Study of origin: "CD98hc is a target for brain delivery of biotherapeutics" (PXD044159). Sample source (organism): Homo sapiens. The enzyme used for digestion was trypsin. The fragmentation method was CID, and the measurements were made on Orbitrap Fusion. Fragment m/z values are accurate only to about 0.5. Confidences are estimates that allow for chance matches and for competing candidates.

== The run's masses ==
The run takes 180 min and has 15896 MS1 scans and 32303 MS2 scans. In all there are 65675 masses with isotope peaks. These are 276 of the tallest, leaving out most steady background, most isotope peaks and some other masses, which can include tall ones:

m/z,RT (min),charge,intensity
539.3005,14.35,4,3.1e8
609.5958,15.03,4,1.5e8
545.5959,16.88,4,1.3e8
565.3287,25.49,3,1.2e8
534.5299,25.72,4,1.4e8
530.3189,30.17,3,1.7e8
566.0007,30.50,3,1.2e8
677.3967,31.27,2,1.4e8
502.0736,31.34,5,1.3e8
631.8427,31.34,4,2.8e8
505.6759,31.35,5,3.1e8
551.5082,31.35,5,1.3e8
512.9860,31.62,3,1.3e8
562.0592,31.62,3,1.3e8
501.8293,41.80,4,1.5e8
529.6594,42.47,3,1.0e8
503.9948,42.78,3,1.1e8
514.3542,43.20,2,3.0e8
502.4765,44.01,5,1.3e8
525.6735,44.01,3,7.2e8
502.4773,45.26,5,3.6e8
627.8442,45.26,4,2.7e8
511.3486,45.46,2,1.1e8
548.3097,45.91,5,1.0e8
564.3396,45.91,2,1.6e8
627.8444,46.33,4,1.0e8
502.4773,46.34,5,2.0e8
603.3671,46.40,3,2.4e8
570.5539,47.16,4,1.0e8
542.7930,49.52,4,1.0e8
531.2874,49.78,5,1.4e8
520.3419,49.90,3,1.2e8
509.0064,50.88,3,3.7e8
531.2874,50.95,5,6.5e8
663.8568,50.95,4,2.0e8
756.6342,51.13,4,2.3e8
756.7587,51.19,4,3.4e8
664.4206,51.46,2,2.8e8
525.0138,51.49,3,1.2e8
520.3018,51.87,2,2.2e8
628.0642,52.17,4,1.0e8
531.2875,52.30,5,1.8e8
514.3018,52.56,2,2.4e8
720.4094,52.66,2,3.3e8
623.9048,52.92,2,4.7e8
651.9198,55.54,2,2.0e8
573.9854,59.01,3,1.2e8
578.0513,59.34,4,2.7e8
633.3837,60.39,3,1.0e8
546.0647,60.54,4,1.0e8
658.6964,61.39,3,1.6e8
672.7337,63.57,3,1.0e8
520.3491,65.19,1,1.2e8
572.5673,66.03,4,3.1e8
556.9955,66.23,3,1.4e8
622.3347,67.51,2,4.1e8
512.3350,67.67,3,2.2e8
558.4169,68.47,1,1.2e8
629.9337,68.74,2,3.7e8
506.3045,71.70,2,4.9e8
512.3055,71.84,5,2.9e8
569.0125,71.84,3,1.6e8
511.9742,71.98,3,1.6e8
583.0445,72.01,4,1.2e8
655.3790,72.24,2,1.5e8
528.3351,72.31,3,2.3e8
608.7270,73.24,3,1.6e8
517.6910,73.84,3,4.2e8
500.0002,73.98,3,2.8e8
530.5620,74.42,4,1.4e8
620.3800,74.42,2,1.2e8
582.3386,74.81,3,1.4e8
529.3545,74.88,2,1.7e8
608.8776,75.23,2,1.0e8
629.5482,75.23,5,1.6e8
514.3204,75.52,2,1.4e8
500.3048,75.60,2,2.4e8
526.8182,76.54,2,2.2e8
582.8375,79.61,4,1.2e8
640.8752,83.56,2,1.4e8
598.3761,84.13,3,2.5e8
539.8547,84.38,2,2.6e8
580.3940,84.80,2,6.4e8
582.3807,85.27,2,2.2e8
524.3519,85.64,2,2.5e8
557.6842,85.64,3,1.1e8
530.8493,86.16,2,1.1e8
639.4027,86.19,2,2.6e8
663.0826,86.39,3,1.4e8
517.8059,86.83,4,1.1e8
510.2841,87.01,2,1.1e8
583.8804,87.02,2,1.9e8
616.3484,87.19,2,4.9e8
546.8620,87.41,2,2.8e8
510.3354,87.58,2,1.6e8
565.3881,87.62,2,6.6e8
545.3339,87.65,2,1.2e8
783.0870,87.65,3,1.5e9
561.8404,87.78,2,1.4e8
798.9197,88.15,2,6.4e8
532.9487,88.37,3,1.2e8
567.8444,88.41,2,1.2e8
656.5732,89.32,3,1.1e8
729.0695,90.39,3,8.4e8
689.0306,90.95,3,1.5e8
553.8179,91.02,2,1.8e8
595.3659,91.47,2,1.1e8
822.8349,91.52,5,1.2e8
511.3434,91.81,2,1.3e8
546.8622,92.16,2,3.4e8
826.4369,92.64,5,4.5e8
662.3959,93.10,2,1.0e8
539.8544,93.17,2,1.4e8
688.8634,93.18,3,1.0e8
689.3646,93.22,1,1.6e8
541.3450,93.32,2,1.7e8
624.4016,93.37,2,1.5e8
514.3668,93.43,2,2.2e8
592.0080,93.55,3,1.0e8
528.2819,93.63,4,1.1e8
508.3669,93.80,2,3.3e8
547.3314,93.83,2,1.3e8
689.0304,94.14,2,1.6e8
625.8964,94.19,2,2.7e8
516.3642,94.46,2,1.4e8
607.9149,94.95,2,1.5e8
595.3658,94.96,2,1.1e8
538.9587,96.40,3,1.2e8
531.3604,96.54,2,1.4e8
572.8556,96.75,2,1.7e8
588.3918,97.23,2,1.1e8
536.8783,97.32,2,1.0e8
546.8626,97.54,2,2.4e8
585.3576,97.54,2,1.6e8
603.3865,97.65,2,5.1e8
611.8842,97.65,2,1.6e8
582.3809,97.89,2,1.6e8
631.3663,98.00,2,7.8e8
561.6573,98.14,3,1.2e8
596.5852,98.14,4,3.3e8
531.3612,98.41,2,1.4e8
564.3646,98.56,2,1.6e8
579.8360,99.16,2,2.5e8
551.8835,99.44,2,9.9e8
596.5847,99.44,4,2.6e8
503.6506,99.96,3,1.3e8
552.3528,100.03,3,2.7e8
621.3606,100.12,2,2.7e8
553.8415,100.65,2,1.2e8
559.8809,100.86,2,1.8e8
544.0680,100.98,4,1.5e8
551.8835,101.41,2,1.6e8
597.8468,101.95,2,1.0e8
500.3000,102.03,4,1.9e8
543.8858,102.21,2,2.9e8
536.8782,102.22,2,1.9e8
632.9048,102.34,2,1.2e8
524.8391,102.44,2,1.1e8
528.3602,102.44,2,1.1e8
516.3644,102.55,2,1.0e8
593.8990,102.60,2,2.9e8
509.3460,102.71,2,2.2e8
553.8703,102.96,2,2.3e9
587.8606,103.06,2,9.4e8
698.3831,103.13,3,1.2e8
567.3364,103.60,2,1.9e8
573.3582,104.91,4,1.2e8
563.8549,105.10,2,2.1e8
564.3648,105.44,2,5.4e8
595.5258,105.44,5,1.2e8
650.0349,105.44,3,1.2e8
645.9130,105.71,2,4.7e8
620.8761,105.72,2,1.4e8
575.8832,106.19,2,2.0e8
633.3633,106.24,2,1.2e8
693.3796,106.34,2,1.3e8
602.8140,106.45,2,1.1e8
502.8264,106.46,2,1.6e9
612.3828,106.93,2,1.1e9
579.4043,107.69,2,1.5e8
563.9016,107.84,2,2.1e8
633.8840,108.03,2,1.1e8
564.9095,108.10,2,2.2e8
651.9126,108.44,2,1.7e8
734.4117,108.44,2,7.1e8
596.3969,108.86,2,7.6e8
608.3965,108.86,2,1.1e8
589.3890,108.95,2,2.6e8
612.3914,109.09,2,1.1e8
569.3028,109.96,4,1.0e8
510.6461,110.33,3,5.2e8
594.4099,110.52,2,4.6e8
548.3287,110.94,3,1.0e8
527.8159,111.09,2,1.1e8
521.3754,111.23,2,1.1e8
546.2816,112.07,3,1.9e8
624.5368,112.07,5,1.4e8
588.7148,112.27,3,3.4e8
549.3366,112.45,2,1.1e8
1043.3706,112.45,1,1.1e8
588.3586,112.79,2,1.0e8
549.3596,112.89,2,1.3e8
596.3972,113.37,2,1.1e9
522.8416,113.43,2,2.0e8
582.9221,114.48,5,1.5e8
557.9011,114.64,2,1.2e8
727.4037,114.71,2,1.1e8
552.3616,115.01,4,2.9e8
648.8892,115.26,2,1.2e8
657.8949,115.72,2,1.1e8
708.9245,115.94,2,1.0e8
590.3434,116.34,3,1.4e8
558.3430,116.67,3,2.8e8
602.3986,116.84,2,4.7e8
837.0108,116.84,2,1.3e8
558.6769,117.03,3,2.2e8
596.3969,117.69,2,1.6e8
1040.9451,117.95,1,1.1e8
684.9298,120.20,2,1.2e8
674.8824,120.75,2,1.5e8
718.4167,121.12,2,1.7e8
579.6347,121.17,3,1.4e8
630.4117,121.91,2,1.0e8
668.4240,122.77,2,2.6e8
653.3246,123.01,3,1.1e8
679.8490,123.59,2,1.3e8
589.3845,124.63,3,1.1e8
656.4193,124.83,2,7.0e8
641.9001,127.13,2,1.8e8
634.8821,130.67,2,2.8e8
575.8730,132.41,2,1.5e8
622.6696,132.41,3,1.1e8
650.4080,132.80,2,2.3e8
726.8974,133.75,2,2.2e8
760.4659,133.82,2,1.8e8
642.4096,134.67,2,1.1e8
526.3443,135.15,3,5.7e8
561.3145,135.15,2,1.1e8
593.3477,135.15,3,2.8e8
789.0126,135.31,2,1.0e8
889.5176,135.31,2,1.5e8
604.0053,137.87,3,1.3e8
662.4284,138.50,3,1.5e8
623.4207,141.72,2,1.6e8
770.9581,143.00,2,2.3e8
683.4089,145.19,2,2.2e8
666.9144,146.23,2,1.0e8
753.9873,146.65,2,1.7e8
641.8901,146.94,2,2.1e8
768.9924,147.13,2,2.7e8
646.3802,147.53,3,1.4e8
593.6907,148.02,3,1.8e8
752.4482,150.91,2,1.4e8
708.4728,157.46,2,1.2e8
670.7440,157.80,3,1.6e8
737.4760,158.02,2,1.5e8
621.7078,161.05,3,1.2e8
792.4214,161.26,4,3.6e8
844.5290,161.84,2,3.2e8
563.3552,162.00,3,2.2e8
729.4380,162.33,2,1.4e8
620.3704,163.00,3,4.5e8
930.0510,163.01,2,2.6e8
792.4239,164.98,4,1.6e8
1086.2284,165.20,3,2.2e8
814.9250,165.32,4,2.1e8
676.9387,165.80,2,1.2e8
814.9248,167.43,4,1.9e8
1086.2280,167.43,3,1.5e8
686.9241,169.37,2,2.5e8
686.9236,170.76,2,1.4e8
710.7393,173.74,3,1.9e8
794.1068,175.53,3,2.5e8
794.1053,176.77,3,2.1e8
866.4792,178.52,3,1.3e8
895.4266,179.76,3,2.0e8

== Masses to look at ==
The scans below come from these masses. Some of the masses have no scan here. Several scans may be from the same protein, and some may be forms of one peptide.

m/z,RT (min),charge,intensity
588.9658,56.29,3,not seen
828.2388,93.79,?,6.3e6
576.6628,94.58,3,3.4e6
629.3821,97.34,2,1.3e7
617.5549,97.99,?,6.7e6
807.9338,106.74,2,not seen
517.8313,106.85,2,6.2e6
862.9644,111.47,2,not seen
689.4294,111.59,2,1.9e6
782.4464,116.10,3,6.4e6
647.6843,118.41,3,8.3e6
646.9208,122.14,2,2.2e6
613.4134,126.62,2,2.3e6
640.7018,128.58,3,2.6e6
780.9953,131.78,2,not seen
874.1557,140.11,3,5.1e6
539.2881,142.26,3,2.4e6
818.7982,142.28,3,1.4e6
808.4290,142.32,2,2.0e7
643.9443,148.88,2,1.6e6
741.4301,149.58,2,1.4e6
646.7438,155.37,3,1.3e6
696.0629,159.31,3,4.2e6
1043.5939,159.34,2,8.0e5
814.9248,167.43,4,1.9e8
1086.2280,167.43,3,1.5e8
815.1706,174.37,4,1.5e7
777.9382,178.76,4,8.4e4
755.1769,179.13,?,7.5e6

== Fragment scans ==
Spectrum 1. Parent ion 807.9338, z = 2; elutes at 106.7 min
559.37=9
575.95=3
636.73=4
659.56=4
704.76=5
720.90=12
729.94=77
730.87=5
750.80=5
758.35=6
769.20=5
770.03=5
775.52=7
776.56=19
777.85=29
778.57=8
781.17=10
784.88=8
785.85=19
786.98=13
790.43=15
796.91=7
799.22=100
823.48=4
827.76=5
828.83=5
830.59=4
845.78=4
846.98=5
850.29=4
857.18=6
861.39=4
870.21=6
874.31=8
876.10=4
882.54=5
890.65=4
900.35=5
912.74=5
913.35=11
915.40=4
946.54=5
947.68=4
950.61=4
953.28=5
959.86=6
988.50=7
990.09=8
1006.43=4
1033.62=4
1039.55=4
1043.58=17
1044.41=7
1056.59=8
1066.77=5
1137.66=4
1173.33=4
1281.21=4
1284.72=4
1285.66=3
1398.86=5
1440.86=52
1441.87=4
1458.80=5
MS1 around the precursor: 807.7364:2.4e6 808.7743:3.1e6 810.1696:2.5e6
Ion assignments:
b3: 559.37
a4: 659.56
b10 2+: 720.90
y6: 781.17
prec-H2O 2+: 799.22
b7-H2O: 988.50
b7: 1006.43
y8-NH3: 1039.55
y8: 1056.59
b8: 1137.66
b9: 1284.72
b9 iso1: 1285.66
b10: 1440.86
b10 iso1: 1441.87
Sequence: (+229.16)-ISEQFTAMFRR [98%]

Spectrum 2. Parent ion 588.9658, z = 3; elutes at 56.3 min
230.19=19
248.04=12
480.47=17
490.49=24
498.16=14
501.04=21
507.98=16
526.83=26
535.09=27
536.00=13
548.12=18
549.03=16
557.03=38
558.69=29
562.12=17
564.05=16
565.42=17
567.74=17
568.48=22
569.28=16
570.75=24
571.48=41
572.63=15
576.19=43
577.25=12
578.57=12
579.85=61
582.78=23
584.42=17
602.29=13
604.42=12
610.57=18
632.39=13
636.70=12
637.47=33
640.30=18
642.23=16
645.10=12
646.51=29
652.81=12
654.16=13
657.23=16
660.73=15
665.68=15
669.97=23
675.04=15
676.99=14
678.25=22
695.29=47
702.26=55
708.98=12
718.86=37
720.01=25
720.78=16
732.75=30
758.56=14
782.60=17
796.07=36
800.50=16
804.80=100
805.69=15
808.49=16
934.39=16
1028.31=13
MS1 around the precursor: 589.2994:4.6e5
Ion assignments:
b4: 695.29
b11 2+: 718.86
y13 2+: 732.75
b13 2+: 796.07
b5: 808.49
Sequence: (+229.16)-AFSC(+57.02)ISAC(+57.02)GPRPGR [95%]

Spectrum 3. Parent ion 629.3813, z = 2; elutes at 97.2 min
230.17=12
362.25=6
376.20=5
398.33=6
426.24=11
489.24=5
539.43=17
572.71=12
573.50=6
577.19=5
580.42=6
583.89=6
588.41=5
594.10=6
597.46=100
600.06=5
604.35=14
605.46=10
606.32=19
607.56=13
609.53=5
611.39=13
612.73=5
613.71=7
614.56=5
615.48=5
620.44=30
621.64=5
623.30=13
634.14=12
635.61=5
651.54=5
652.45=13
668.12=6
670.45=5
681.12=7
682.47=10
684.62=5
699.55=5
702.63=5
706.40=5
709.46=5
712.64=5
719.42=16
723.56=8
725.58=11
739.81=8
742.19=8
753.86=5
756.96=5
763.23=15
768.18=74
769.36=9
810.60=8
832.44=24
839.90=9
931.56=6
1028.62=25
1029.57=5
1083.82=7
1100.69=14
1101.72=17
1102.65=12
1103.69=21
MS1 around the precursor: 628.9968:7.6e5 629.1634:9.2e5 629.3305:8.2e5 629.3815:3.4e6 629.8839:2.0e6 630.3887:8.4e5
Ion assignments:
a2: 398.33
b2: 426.24
b3: 539.43
y5: 606.32
prec-H2O 2+: 620.44
b4: 652.45
y6: 719.42
b5: 723.56
b6: 810.60
y7: 832.44
y8: 931.56
Sequence: (+229.16)-PVIIASC(+57.02)LR [99%]

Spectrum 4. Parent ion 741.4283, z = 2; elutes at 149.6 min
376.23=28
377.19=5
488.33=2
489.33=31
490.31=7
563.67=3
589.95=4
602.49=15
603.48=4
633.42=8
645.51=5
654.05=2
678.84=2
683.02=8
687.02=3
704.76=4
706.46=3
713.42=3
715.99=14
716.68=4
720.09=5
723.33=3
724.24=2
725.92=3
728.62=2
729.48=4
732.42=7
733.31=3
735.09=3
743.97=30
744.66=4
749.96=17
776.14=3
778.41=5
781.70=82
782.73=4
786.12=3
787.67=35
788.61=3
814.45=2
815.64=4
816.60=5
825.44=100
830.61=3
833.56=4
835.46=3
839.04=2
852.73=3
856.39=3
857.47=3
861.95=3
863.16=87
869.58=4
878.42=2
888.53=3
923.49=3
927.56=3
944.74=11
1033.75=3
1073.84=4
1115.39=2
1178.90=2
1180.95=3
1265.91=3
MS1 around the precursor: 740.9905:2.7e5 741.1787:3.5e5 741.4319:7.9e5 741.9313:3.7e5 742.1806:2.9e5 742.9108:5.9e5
Ion assignments: none made
Sequence: no reliable match

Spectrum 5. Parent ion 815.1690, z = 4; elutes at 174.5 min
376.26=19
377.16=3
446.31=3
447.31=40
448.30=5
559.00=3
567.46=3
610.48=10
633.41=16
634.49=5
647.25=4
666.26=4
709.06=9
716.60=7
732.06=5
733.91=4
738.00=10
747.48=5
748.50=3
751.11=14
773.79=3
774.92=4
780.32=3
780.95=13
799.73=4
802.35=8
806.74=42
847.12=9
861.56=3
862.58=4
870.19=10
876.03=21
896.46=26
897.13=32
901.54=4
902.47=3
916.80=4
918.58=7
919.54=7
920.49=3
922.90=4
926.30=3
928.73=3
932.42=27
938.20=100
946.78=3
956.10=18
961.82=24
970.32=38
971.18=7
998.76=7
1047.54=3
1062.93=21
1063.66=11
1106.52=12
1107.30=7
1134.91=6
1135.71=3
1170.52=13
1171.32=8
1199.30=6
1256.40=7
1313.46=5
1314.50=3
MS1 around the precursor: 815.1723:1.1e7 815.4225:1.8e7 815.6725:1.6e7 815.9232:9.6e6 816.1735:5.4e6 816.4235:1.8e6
Ion assignments:
y1: 376.26
y1 iso1: 377.16
y2: 447.31
y2 iso1: 448.30
b9 2+: 610.48
y3: 633.41
y3 iso1: 634.49
y12 2+: 733.91
y4: 747.48
y4 iso1: 748.50
b13 2+: 847.12
y5: 861.56
b14 2+: 896.46
y6-NH3: 901.54
y6: 918.58
b15 2+: 970.32
b16 2+: 998.76
b17 2+: 1062.93
b8: 1063.66
b18 2+: 1106.52
b20 2+: 1170.52
b21 2+: 1199.30
b22 2+: 1256.40
Sequence: (+229.16)-SGPFGQIFRPDNFVFGQ(+0.98)SGAGNNWAK(+229.16) [65%] / (+229.16)-SGPFGQIFRPDN(+0.98)FVFGQSGAGNNWAK(+229.16) [15%] / (+229.16)-SGPFGQIFRPDNFVFGQSGAGN(+0.98)NWAK(+229.16) [5%]

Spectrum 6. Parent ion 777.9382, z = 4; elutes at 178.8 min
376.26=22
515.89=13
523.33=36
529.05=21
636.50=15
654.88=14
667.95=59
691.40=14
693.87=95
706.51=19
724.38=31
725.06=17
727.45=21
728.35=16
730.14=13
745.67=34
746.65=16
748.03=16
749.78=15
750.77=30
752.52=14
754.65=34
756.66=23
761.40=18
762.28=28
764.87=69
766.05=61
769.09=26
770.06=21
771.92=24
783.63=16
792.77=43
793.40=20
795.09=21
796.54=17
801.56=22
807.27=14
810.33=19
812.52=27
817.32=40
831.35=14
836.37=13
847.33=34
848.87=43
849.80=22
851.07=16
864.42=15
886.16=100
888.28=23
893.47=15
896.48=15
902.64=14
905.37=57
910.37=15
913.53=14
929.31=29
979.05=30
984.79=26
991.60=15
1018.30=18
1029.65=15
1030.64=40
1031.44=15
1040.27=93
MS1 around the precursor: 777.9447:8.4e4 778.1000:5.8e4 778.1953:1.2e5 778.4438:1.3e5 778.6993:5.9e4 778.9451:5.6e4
Ion assignments:
y1: 376.26
y9 2+: 667.95
y16 3+: 693.87
b11 2+: 706.51
y10 2+: 724.38
y11 2+: 792.77
b20 3+: 847.33
b6: 929.31
y15 2+: 991.60
y16 2+ or y7: 1040.27
Sequence: (+229.16)-EQINSQTPGNLLHLFFTNVRPPK(+229.16) [99%]

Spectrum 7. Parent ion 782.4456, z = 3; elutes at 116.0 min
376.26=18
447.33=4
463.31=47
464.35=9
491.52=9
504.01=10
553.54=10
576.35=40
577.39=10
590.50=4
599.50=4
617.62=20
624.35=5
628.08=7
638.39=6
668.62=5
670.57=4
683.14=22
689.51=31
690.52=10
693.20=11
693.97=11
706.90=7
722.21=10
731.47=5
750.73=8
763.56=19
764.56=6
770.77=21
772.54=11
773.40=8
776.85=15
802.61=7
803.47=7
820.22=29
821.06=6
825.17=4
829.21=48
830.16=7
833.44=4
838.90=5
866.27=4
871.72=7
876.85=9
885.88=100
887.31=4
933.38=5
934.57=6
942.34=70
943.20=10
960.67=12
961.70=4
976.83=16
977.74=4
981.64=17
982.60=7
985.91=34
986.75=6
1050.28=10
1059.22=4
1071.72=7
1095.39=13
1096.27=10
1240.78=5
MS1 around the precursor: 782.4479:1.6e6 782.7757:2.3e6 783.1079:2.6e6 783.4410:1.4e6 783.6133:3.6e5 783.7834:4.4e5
Ion assignments:
y1: 376.26
y2: 463.31
y2 iso1: 464.35
y3: 576.35
y3 iso1: 577.39
b11 2+: 599.50
b12 2+: 628.08
y4: 689.51
y4 iso1: 690.52
b13 2+: 693.20
b14 2+: 722.21
b15-H2O 2+ or b5-H2O: 763.56
b15 2+: 772.54
y5: 802.61
b16 2+: 829.21
b17 2+: 885.88
b8-H2O: 934.57
b18 2+: 942.34
y7: 960.67
y7 iso1: 961.70
b19 2+: 985.91
Sequence: (+229.16)-LTHSLGGGTGSGMGTLLISK(+229.16) [50%] / (+229.16)-LTHSLGGGTGSGMGTLLLSK(+229.16) [50%]

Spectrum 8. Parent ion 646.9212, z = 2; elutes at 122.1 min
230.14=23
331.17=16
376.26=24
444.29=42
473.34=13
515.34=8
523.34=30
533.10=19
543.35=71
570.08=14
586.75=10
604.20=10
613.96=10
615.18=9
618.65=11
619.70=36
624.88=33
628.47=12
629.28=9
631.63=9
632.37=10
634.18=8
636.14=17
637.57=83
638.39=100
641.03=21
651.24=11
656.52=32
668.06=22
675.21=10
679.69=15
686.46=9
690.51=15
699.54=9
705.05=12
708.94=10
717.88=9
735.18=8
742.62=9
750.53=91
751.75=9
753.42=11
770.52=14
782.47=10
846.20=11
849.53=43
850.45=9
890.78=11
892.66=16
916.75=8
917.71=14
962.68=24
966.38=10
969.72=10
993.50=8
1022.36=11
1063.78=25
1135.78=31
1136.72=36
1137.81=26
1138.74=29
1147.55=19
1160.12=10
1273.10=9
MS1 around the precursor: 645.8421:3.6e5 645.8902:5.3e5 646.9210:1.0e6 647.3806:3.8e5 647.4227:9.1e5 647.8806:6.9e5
Ion assignments:
b1: 331.17
y1: 376.26
b2: 444.29
a3: 515.34
y2: 523.34
b3: 543.35
a4: 628.47
b4: 656.52
y4: 750.53
b5-NH3: 753.42
b5: 770.52
y5: 849.53
y5 iso1: 850.45
y6: 962.68
Sequence: (+229.16)-TLVLNFK(+229.16) [99%]

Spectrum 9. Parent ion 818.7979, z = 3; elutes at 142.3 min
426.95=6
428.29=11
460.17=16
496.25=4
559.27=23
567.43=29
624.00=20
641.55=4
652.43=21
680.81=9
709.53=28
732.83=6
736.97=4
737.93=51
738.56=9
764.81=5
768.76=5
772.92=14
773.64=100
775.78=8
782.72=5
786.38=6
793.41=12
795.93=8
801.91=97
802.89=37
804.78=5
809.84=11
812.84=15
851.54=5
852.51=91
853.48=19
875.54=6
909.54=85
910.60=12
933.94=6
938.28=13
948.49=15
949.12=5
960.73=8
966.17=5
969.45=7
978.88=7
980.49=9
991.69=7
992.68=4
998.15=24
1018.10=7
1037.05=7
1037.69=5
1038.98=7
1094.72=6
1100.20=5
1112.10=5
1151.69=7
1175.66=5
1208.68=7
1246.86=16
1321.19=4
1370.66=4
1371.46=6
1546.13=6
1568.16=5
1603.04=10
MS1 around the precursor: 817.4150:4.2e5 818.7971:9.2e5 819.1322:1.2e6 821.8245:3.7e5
Ion assignments:
y10 2+: 426.95
b2: 428.29
y6: 460.17
y7: 559.27
b11 2+ or y15-H2O 2+: 567.43
b12 2+: 624.00
b13 2+ or y17-H2O 2+: 652.43
b14 2+: 680.81
b15 2+: 709.53
b16 2+: 737.93
b17 2+: 773.64
b18 2+: 801.91
prec-H2O 3+: 812.84
y10: 852.51
y10 iso1: 853.48
y11: 909.54
y11 iso1: 910.60
b21 2+: 948.49
y12: 980.49
b9: 991.69
b9 iso1: 992.68
b22 2+: 998.15
y13: 1037.69
y14: 1094.72
b26 2+: 1112.10
y15: 1151.69
y16: 1208.68
b12: 1246.86
b17: 1546.13
b18: 1603.04
Sequence: (+229.16)-VVGPGPAAIAALGGGGAGPPVVGGGGGR [90%]

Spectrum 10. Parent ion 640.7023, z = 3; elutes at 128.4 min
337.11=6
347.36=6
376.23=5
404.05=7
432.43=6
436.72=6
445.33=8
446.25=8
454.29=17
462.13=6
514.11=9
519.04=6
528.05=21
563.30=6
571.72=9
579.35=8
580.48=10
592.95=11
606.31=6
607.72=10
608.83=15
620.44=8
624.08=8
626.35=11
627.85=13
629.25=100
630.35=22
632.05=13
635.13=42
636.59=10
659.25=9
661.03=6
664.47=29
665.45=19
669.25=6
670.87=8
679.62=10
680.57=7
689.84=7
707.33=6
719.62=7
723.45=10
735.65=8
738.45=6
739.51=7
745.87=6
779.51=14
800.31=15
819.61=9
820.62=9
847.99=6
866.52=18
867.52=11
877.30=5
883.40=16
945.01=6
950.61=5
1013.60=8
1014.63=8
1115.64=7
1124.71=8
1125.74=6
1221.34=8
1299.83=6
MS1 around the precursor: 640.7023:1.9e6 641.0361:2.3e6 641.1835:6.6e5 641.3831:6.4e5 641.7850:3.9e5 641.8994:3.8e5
Ion assignments:
b4 2+: 347.36
b5 2+: 404.05
b6 2+: 454.29
b7-H2O 2+: 519.04
b7 2+: 528.05
y4: 563.30
b8 2+: 571.72
b3-NH3: 579.35
b9 2+: 629.25
prec-H2O 3+: 635.13
y5: 664.47
b10 2+: 679.62
y12 2+: 719.62
y6: 779.51
b12 2+: 800.31
y7: 866.52
y7 iso1: 867.52
y8: 1013.60
Sequence: (+229.16)-RPLPLTFSDTLQFR [99%]

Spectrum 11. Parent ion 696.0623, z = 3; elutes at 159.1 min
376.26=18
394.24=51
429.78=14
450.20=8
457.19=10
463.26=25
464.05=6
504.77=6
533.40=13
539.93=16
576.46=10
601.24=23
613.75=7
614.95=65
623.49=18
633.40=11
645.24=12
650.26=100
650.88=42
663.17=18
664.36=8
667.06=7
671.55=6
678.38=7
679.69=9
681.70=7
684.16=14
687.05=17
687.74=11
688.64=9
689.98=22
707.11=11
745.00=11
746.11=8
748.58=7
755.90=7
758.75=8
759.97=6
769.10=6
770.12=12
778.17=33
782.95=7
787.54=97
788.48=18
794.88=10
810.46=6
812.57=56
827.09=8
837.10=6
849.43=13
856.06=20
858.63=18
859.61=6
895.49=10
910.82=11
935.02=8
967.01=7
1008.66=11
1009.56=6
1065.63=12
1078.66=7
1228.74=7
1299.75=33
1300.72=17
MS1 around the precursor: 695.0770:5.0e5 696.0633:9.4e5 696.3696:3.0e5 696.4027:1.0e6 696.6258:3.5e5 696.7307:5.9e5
Ion assignments:
y1: 376.26
y5 2+: 394.24
y6 2+: 429.78
y2: 463.26
b8 2+: 504.77
b9 2+: 533.40
y8 2+: 539.93
y3: 576.46
b10 2+: 614.95
b11 2+: 650.26
b6: 748.58
b13 2+: 755.90
y5: 787.54
y5 iso1: 788.48
b14 2+: 812.57
y6: 858.63
y6 iso1: 859.61
b7: 895.49
b8: 1008.66
b8 iso1: 1009.56
b9: 1065.63
y8: 1078.66
b10: 1228.74
b11: 1299.75
b11 iso1: 1300.72
Sequence: (+229.16)-FLGSGGFIGYAPNLSK(+229.16) [99%]

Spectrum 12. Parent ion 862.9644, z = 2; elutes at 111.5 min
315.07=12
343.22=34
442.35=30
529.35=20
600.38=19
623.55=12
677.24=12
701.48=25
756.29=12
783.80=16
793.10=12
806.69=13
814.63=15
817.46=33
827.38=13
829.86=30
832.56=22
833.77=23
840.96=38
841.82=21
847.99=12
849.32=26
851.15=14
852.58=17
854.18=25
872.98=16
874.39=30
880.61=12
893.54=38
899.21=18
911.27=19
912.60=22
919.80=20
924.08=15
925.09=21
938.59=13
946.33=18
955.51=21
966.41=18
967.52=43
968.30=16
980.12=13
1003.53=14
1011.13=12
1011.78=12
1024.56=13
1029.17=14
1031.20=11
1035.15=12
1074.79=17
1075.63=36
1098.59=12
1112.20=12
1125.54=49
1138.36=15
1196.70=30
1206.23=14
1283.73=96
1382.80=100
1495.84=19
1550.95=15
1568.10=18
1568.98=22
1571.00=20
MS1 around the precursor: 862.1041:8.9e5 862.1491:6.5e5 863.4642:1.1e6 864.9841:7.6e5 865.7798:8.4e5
Ion assignments:
b1: 343.22
b2: 442.35
b3: 529.35
b4: 600.38
b5: 701.48
b6-H2O: 814.63
b6: 832.56
prec-H2O 2+: 854.18
y8: 893.54
y9: 1024.56
b9: 1075.63
y10: 1125.54
y11: 1196.70
y12: 1283.73
y13: 1382.80
b13: 1550.95
Sequence: (+229.16)-LVSATMSGVTTC(+57.02)LR [99%]

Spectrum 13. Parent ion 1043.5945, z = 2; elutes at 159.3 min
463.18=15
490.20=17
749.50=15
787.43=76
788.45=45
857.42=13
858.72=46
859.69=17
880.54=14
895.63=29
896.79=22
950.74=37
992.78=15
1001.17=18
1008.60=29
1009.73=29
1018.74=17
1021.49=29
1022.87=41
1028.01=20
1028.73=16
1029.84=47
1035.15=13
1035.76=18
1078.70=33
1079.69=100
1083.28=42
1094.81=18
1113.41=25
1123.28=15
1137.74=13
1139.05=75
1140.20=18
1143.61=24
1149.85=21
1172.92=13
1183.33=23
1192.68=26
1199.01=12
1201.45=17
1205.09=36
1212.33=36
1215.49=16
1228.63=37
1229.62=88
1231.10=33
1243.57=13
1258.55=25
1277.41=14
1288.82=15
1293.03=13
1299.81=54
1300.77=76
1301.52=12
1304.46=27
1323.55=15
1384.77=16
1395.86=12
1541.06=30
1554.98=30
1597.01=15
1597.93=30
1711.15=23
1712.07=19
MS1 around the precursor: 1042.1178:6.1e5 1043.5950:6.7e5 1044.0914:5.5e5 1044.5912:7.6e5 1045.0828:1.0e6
Same neutral mass as scan 11, at another charge and at about the same time. The peaks in common include scan 11's b7, b8, b10, b11, y2, y5, y6 and y8.
Ion assignments:
y2: 463.18
b2: 490.20
y5: 787.43
y5 iso1: 788.45
y6: 858.72
y6 iso1: 859.69
b7: 895.63
b8: 1008.60
y7: 1021.49
y8: 1078.70
b10: 1228.63
b11: 1299.81
y11: 1395.86
y14: 1597.01
b15: 1711.15
b15 iso1: 1712.07
Sequence: (+229.16)-FLGSGGFIGYAPNLSK(+229.16) [99%]

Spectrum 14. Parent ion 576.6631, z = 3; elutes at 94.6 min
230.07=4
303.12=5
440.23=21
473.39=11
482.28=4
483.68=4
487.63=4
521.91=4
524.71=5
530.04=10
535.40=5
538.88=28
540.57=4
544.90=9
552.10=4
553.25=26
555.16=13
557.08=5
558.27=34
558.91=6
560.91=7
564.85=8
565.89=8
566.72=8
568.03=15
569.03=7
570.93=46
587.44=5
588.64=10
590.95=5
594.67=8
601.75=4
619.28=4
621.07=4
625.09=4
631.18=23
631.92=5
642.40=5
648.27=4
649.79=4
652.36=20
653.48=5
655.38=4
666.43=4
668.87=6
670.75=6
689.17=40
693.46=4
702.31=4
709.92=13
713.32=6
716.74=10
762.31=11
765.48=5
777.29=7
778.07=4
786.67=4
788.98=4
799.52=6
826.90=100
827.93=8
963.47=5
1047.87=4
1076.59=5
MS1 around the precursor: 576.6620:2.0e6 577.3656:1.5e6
Ion assignments:
y2: 303.12
y3: 440.23
b7-H2O 2+: 473.39
b7 2+: 482.28
b8-H2O 2+: 530.04
b8 2+: 538.88
y4: 553.25
prec-H2O 3+: 570.93
b9 2+ or y10-H2O 2+: 588.64
b4: 648.27
y5: 652.36
y5 iso1: 653.48
b11 2+: 713.32
b5: 762.31
y6: 765.48
b7: 963.47
b8: 1076.59
Sequence: (+229.16)-AFSLNSNLVLHQR [99%]

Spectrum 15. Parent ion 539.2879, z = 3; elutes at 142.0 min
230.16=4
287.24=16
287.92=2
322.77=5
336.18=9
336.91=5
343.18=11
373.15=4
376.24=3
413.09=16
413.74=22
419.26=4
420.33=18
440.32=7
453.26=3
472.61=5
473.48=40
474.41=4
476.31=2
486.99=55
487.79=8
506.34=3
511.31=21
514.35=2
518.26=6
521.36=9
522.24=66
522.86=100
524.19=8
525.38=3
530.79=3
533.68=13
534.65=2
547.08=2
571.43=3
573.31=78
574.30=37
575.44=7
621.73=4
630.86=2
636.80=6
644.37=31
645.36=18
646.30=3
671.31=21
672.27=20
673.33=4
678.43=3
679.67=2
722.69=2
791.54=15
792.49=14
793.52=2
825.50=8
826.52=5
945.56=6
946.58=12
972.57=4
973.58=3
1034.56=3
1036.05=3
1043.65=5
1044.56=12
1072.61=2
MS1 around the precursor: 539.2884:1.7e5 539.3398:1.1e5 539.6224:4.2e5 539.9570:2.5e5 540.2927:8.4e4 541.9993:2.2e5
Ion assignments:
y5 2+: 287.24
y6 2+: 322.77
b3 2+: 336.18
y9 2+: 473.48
y4: 476.31
b6 2+: 486.99
b2-H2O: 506.34
b7 2+: 522.24
b2: 524.19
b2 iso1: 525.38
prec-H2O 3+: 533.68
y5: 573.31
y5 iso1: 574.30
y6: 644.37
b3: 671.31
y7: 791.54
b5: 825.50
b5 iso1: 826.52
y9: 945.56
b6: 972.57
b7: 1043.65
Sequence: (+229.16)-FFM(+15.99)PGFAPLTSR [99%]

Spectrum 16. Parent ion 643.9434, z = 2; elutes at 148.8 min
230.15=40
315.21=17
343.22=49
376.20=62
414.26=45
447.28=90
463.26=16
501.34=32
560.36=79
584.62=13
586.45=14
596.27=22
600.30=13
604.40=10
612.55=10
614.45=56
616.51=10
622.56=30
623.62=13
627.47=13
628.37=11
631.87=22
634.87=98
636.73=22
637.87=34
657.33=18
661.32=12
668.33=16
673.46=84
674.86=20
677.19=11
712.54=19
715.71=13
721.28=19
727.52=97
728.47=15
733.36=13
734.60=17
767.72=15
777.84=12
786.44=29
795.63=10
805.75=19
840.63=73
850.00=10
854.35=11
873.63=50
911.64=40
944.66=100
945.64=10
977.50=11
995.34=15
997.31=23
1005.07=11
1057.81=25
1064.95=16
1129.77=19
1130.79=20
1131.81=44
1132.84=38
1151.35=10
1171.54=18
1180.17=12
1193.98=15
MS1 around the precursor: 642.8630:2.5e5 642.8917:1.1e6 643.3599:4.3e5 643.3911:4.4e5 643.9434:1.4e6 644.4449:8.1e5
Ion assignments:
a1: 315.21
b1: 343.22
y1: 376.20
b2: 414.26
y2: 447.28
b3: 501.34
y3: 560.36
a4: 586.45
b4: 614.45
prec-H2O 2+: 634.87
y4: 673.46
b5: 727.52
b5 iso1: 728.47
y5: 786.44
b6: 840.63
y6: 873.63
b7: 911.64
y7: 944.66
y7 iso1: 945.64
Sequence: (+229.16)-IASLLLAK(+229.16) [99%]

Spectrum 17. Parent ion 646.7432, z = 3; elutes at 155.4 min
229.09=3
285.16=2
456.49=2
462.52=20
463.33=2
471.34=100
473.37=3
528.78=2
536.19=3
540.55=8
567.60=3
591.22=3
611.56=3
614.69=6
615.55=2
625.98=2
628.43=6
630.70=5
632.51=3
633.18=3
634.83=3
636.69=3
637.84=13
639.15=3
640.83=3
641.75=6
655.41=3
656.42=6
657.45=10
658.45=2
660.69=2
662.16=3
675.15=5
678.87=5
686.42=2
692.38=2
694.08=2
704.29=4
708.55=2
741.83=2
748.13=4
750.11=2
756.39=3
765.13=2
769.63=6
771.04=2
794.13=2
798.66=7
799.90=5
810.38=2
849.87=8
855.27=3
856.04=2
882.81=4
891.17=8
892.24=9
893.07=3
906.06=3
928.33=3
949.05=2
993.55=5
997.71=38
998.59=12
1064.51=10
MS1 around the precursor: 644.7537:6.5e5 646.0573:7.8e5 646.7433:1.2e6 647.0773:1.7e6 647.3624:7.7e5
Ion assignments:
b2: 456.49
y6-H2O 2+: 462.52
y6 2+: 471.34
y2: 473.37
b4: 656.42
y4: 657.45
y4 iso1: 658.45
b5: 769.63
y12 2+: 798.66
b6: 882.81
b7: 997.71
b7 iso1: 998.59
Sequence: (+229.16)-LLSLLLDQRPSPK(+229.16) [99%]

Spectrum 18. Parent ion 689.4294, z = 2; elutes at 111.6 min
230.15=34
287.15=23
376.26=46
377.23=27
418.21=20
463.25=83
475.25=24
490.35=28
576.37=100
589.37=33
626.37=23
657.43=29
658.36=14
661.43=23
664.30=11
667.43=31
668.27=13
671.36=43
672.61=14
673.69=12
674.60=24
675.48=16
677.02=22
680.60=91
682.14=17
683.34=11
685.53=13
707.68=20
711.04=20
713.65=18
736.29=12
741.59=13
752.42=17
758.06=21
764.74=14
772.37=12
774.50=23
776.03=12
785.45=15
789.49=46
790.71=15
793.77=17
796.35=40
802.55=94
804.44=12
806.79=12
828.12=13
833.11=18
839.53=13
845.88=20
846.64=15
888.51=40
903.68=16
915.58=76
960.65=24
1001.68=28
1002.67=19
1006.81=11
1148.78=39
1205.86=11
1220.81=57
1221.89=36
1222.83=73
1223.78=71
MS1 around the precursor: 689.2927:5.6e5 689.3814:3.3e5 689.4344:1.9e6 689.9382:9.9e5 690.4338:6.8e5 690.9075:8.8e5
Ion assignments:
b1: 287.15
y1: 376.26
b2: 418.21
y2: 463.25
b3: 475.25
y3: 576.37
a5: 661.43
b5-H2O: 671.36
prec-H2O 2+: 680.60
a6: 774.50
y5: 802.55
y6: 903.68
b7: 915.58
y7: 960.65
Sequence: (+229.16)-GMGTLLISK(+229.16) [50%] / (+229.16)-GMGTLLLSK(+229.16) [50%]

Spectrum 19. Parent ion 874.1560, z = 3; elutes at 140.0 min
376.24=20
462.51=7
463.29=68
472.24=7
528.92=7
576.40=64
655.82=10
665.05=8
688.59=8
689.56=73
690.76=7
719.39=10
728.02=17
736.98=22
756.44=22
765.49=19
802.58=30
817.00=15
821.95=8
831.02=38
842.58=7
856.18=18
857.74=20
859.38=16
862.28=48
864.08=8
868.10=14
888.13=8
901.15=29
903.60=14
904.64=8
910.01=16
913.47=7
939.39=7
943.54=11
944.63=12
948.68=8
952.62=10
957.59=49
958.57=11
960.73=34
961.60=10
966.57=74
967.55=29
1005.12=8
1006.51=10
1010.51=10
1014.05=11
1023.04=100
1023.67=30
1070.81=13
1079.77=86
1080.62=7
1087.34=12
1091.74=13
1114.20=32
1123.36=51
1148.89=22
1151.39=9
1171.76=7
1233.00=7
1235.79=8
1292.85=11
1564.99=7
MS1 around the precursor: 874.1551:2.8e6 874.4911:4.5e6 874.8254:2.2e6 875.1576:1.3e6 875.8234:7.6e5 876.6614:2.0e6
Ion assignments:
y1: 376.24
y2: 463.29
b6 2+: 472.24
b7 2+: 528.92
y3: 576.40
b11-H2O 2+: 655.82
b11 2+: 665.05
y12-H2O 2+: 688.59
y4: 689.56
b4: 719.39
b13-H2O 2+: 728.02
b13 2+: 736.98
b14-H2O 2+: 756.44
b14 2+: 765.49
y5: 802.58
b15-H2O 2+: 821.95
b15 2+: 831.02
b16 2+: 859.38
b17-H2O 2+: 901.15
y6: 903.60
y6 iso1: 904.64
b17 2+: 910.01
b6: 943.54
b18-H2O 2+: 957.59
y7: 960.73
y7 iso1: 961.60
b18 2+: 966.57
b19-H2O 2+: 1014.05
b19 2+: 1023.04
b20-H2O 2+: 1070.81
b20 2+: 1079.77
y8: 1091.74
b21 2+: 1123.36
y9: 1148.89
y10: 1235.79
y11: 1292.85
y15: 1564.99
Sequence: (+229.16)-FQLTHSLGGGTGSGMGTLLISK(+229.16) [50%] / (+229.16)-FQLTHSLGGGTGSGMGTLLLSK(+229.16) [50%]

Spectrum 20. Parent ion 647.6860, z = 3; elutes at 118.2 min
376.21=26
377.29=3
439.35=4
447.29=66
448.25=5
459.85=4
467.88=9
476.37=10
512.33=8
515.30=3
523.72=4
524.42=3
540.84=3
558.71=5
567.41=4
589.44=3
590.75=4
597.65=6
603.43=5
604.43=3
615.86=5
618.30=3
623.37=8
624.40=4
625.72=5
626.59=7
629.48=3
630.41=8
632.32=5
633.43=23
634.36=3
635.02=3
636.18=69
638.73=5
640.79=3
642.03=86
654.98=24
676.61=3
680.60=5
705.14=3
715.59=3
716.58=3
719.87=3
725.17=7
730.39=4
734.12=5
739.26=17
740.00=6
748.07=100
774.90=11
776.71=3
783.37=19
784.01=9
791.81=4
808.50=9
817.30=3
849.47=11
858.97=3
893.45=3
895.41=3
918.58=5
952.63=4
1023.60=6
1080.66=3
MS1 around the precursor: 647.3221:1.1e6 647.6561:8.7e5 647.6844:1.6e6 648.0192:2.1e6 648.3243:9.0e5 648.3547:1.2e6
Ion assignments:
y1: 376.21
y2: 447.29
b7-H2O 2+: 467.88
b2: 476.37
b8 2+: 512.33
b9 2+: 540.84
y9 2+: 567.41
b3: 623.37
b3 iso1: 624.40
y3: 633.43
y3 iso1: 634.36
prec-H2O 3+: 642.03
b11 2+: 654.98
y4-NH3: 730.39
b12 2+: 748.07
b13 2+ or y13 2+: 783.37
b5: 808.50
y6: 918.58
b7: 952.63
b8: 1023.60
b9: 1080.66
Sequence: (+229.16)-FVFGQSGAGNNWAK(+229.16) [99%]

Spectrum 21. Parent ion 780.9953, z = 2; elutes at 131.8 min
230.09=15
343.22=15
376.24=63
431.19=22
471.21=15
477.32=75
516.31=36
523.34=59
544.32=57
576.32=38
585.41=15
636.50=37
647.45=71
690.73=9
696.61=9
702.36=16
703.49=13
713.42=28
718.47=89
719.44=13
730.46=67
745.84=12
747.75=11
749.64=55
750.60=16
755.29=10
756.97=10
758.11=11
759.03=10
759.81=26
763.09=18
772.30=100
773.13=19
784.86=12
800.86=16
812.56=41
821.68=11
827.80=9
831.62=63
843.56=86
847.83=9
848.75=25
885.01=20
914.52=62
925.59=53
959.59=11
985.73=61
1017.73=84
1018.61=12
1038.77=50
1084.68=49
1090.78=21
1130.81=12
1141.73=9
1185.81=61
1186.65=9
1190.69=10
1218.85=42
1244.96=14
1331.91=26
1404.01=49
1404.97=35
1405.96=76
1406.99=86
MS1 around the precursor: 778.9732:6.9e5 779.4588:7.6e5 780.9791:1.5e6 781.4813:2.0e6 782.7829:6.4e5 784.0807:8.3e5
Ion assignments:
b1: 343.22
y1: 376.24
y2: 523.34
b3: 585.41
y3: 636.50
b4: 713.42
y4: 749.64
y4 iso1: 750.60
prec-H2O 2+: 772.30
b5: 812.56
y5: 848.75
b6: 925.59
y6-NH3: 959.59
b7: 1038.77
y7: 1090.78
b8: 1185.81
b8 iso1: 1186.65
y8: 1218.85
Sequence: (+229.16)-LQNQVLLFK(+229.16) [99%]

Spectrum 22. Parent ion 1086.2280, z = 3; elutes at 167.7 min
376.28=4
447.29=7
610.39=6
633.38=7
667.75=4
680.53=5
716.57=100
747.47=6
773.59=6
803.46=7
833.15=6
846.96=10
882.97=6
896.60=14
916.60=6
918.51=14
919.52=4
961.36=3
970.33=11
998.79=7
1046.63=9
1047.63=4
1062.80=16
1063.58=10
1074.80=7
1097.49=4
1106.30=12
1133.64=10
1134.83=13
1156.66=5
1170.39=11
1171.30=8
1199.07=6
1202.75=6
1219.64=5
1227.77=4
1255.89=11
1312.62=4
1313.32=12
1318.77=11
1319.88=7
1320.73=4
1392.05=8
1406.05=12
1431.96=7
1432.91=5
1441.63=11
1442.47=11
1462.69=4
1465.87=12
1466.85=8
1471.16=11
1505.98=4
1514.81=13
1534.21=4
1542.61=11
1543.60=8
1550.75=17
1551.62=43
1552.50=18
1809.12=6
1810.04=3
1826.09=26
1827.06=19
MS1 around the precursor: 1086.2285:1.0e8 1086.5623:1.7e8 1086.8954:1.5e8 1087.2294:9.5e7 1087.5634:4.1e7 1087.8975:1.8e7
Compared with scan 20, the neutral mass is about 1315.63 Da heavier. Recurring here: scan 20's y1, y2, y3 and y6. Shifted by that mass, divided by the ion's charge: that scan's b8 2+ to 1170.39 (b20 2+ here), b11 2+ to 1312.62 (b23 2+ here), b12 2+ to 1406.05 (b24 2+ here).
Ion assignments:
y1: 376.28
y2: 447.29
b9 2+: 610.39
y3: 633.38
b11 2+: 716.57
y4: 747.47
b12 2+: 773.59
b6: 803.46
b13 2+: 846.96
b14 2+: 896.60
b7: 916.60
y6: 918.51
y6 iso1: 919.52
b15 2+: 970.33
b16 2+: 998.79
y8: 1046.63
y8 iso1: 1047.63
b17 2+: 1062.80
b18 2+: 1106.30
y9: 1133.64
b19 2+: 1134.83
b20 2+: 1170.39
b9-NH3: 1202.75
b9: 1219.64
y20 2+: 1227.77
b22 2+: 1255.89
b23 2+: 1312.62
y11: 1318.77
y11 iso1: 1319.88
b24 2+: 1406.05
b11: 1431.96
b11 iso1: 1432.91
b25 2+: 1441.63
y24 2+: 1442.47
y12: 1465.87
y12 iso1: 1466.85
y25 2+: 1471.16
y15: 1826.09
y15 iso1: 1827.06
Sequence: (+229.16)-SGPFGQIFRPDNFVFGQSGAGNNWAK(+229.16) [99%]

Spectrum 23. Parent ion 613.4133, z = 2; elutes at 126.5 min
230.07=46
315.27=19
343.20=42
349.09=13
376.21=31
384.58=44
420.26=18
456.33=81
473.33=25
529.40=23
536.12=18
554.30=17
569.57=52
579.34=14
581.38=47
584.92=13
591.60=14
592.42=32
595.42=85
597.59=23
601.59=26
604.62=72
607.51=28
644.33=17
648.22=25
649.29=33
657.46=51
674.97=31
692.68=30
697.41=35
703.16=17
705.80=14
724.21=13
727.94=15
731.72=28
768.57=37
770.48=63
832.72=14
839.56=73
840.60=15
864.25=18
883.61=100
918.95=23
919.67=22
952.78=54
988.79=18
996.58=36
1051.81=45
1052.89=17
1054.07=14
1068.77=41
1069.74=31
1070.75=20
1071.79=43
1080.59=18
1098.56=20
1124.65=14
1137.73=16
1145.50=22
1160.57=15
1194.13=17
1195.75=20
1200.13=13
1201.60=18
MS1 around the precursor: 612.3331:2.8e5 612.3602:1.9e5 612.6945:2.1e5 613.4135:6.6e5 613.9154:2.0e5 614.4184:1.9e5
Ion assignments:
a1: 315.27
b1: 343.20
b2: 456.33
y5: 529.40
b3: 569.57
prec-H2O 2+: 604.62
y6: 657.46
b4: 697.41
b5: 768.57
y7: 770.48
b6: 839.56
b6 iso1: 840.60
y8: 883.61
b7: 952.78
b8: 1051.81
b8 iso1: 1052.89
Sequence: (+229.16)-LLIQAAIVR [99%]

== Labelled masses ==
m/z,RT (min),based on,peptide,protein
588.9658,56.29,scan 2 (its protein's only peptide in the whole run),(+229.16)-AFSC(+57.02)ISAC(+57.02)GPRPGR,"KRT86 (or a close relative), a contaminant (rests on one peptide)"
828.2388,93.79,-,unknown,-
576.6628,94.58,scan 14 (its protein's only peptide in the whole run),(+229.16)-AFSLNSNLVLHQR,ZKSCAN1 (rests on one peptide)
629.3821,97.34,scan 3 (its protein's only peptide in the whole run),(+229.16)-PVIIASC(+57.02)LR,ABCA8 (or a close relative) (rests on one peptide)
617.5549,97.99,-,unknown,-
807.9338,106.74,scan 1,(+229.16)-ISEQFTAMFRR,TUBB4B (or a close relative)
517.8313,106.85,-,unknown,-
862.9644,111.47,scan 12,(+229.16)-LVSATMSGVTTC(+57.02)LR,TUBB4B (or a close relative)
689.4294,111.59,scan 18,(+229.16)-GMGTLLISK(+229.16) (I or L uncertain),TUBB4B (or a close relative)
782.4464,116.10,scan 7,(+229.16)-LTHSLGGGTGSGMGTLLISK(+229.16) (I or L uncertain),TUBB4B (or a close relative)
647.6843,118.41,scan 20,(+229.16)-FVFGQSGAGNNWAK(+229.16),TUBB4B (or a close relative)
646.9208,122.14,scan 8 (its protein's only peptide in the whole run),(+229.16)-TLVLNFK(+229.16),CRYBG3 (rests on one peptide)
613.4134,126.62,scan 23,(+229.16)-LLIQAAIVR,CUL1
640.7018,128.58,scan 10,(+229.16)-RPLPLTFSDTLQFR,MYO1F
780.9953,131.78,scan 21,(+229.16)-LQNQVLLFK(+229.16),VPS8
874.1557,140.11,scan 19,(+229.16)-FQLTHSLGGGTGSGMGTLLISK(+229.16) (I or L uncertain),TUBB4B (or a close relative)
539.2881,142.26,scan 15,(+229.16)-FFM(+15.99)PGFAPLTSR,TUBB4B (or a close relative)
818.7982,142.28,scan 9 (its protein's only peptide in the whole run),(+229.16)-VVGPGPAAIAALGGGGAGPPVVGGGGGR,OSBP (rests on one peptide)
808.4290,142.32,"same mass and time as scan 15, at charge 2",(+229.16)-FFM(+15.99)PGFAPLTSR,TUBB4B (or a close relative)
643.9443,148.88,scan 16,(+229.16)-IASLLLAK(+229.16),HECTD4
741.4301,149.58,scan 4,unknown,-
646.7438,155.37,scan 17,(+229.16)-LLSLLLDQRPSPK(+229.16),HECTD4
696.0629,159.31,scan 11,(+229.16)-FLGSGGFIGYAPNLSK(+229.16),PLOD1
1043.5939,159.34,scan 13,(+229.16)-FLGSGGFIGYAPNLSK(+229.16),PLOD1
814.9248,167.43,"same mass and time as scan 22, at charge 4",(+229.16)-SGPFGQIFRPDNFVFGQSGAGNNWAK(+229.16),TUBB4B (or a close relative)
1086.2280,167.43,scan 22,(+229.16)-SGPFGQIFRPDNFVFGQSGAGNNWAK(+229.16),TUBB4B (or a close relative)
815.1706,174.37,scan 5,(+229.16)-SGPFGQIFRPDNFVFGQ(+0.98)SGAGNNWAK(+229.16) (site uncertain),TUBB4B (or a close relative)
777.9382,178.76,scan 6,(+229.16)-EQINSQTPGNLLHLFFTNVRPPK(+229.16),HECTD4
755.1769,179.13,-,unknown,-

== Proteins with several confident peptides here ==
- Scans 1, 5, 7, 12, 15, 18, 19, 20 and 22: 8 peptides of Tubulin beta-4B chain (TUBB4B, P68371). These scans cover residues 78-103, 133-154, 228-241, 265-276 and 381-391 of its 445 residues. Each could also come from a close relative.
- Scans 6, 16 and 17: 3 peptides of Probable E3 ubiquitin-protein ligase HECTD4 (HECTD4, Q9Y4D8). These scans cover residues 1410-1422, 1472-1479 and 3284-3306 of its 3996 residues.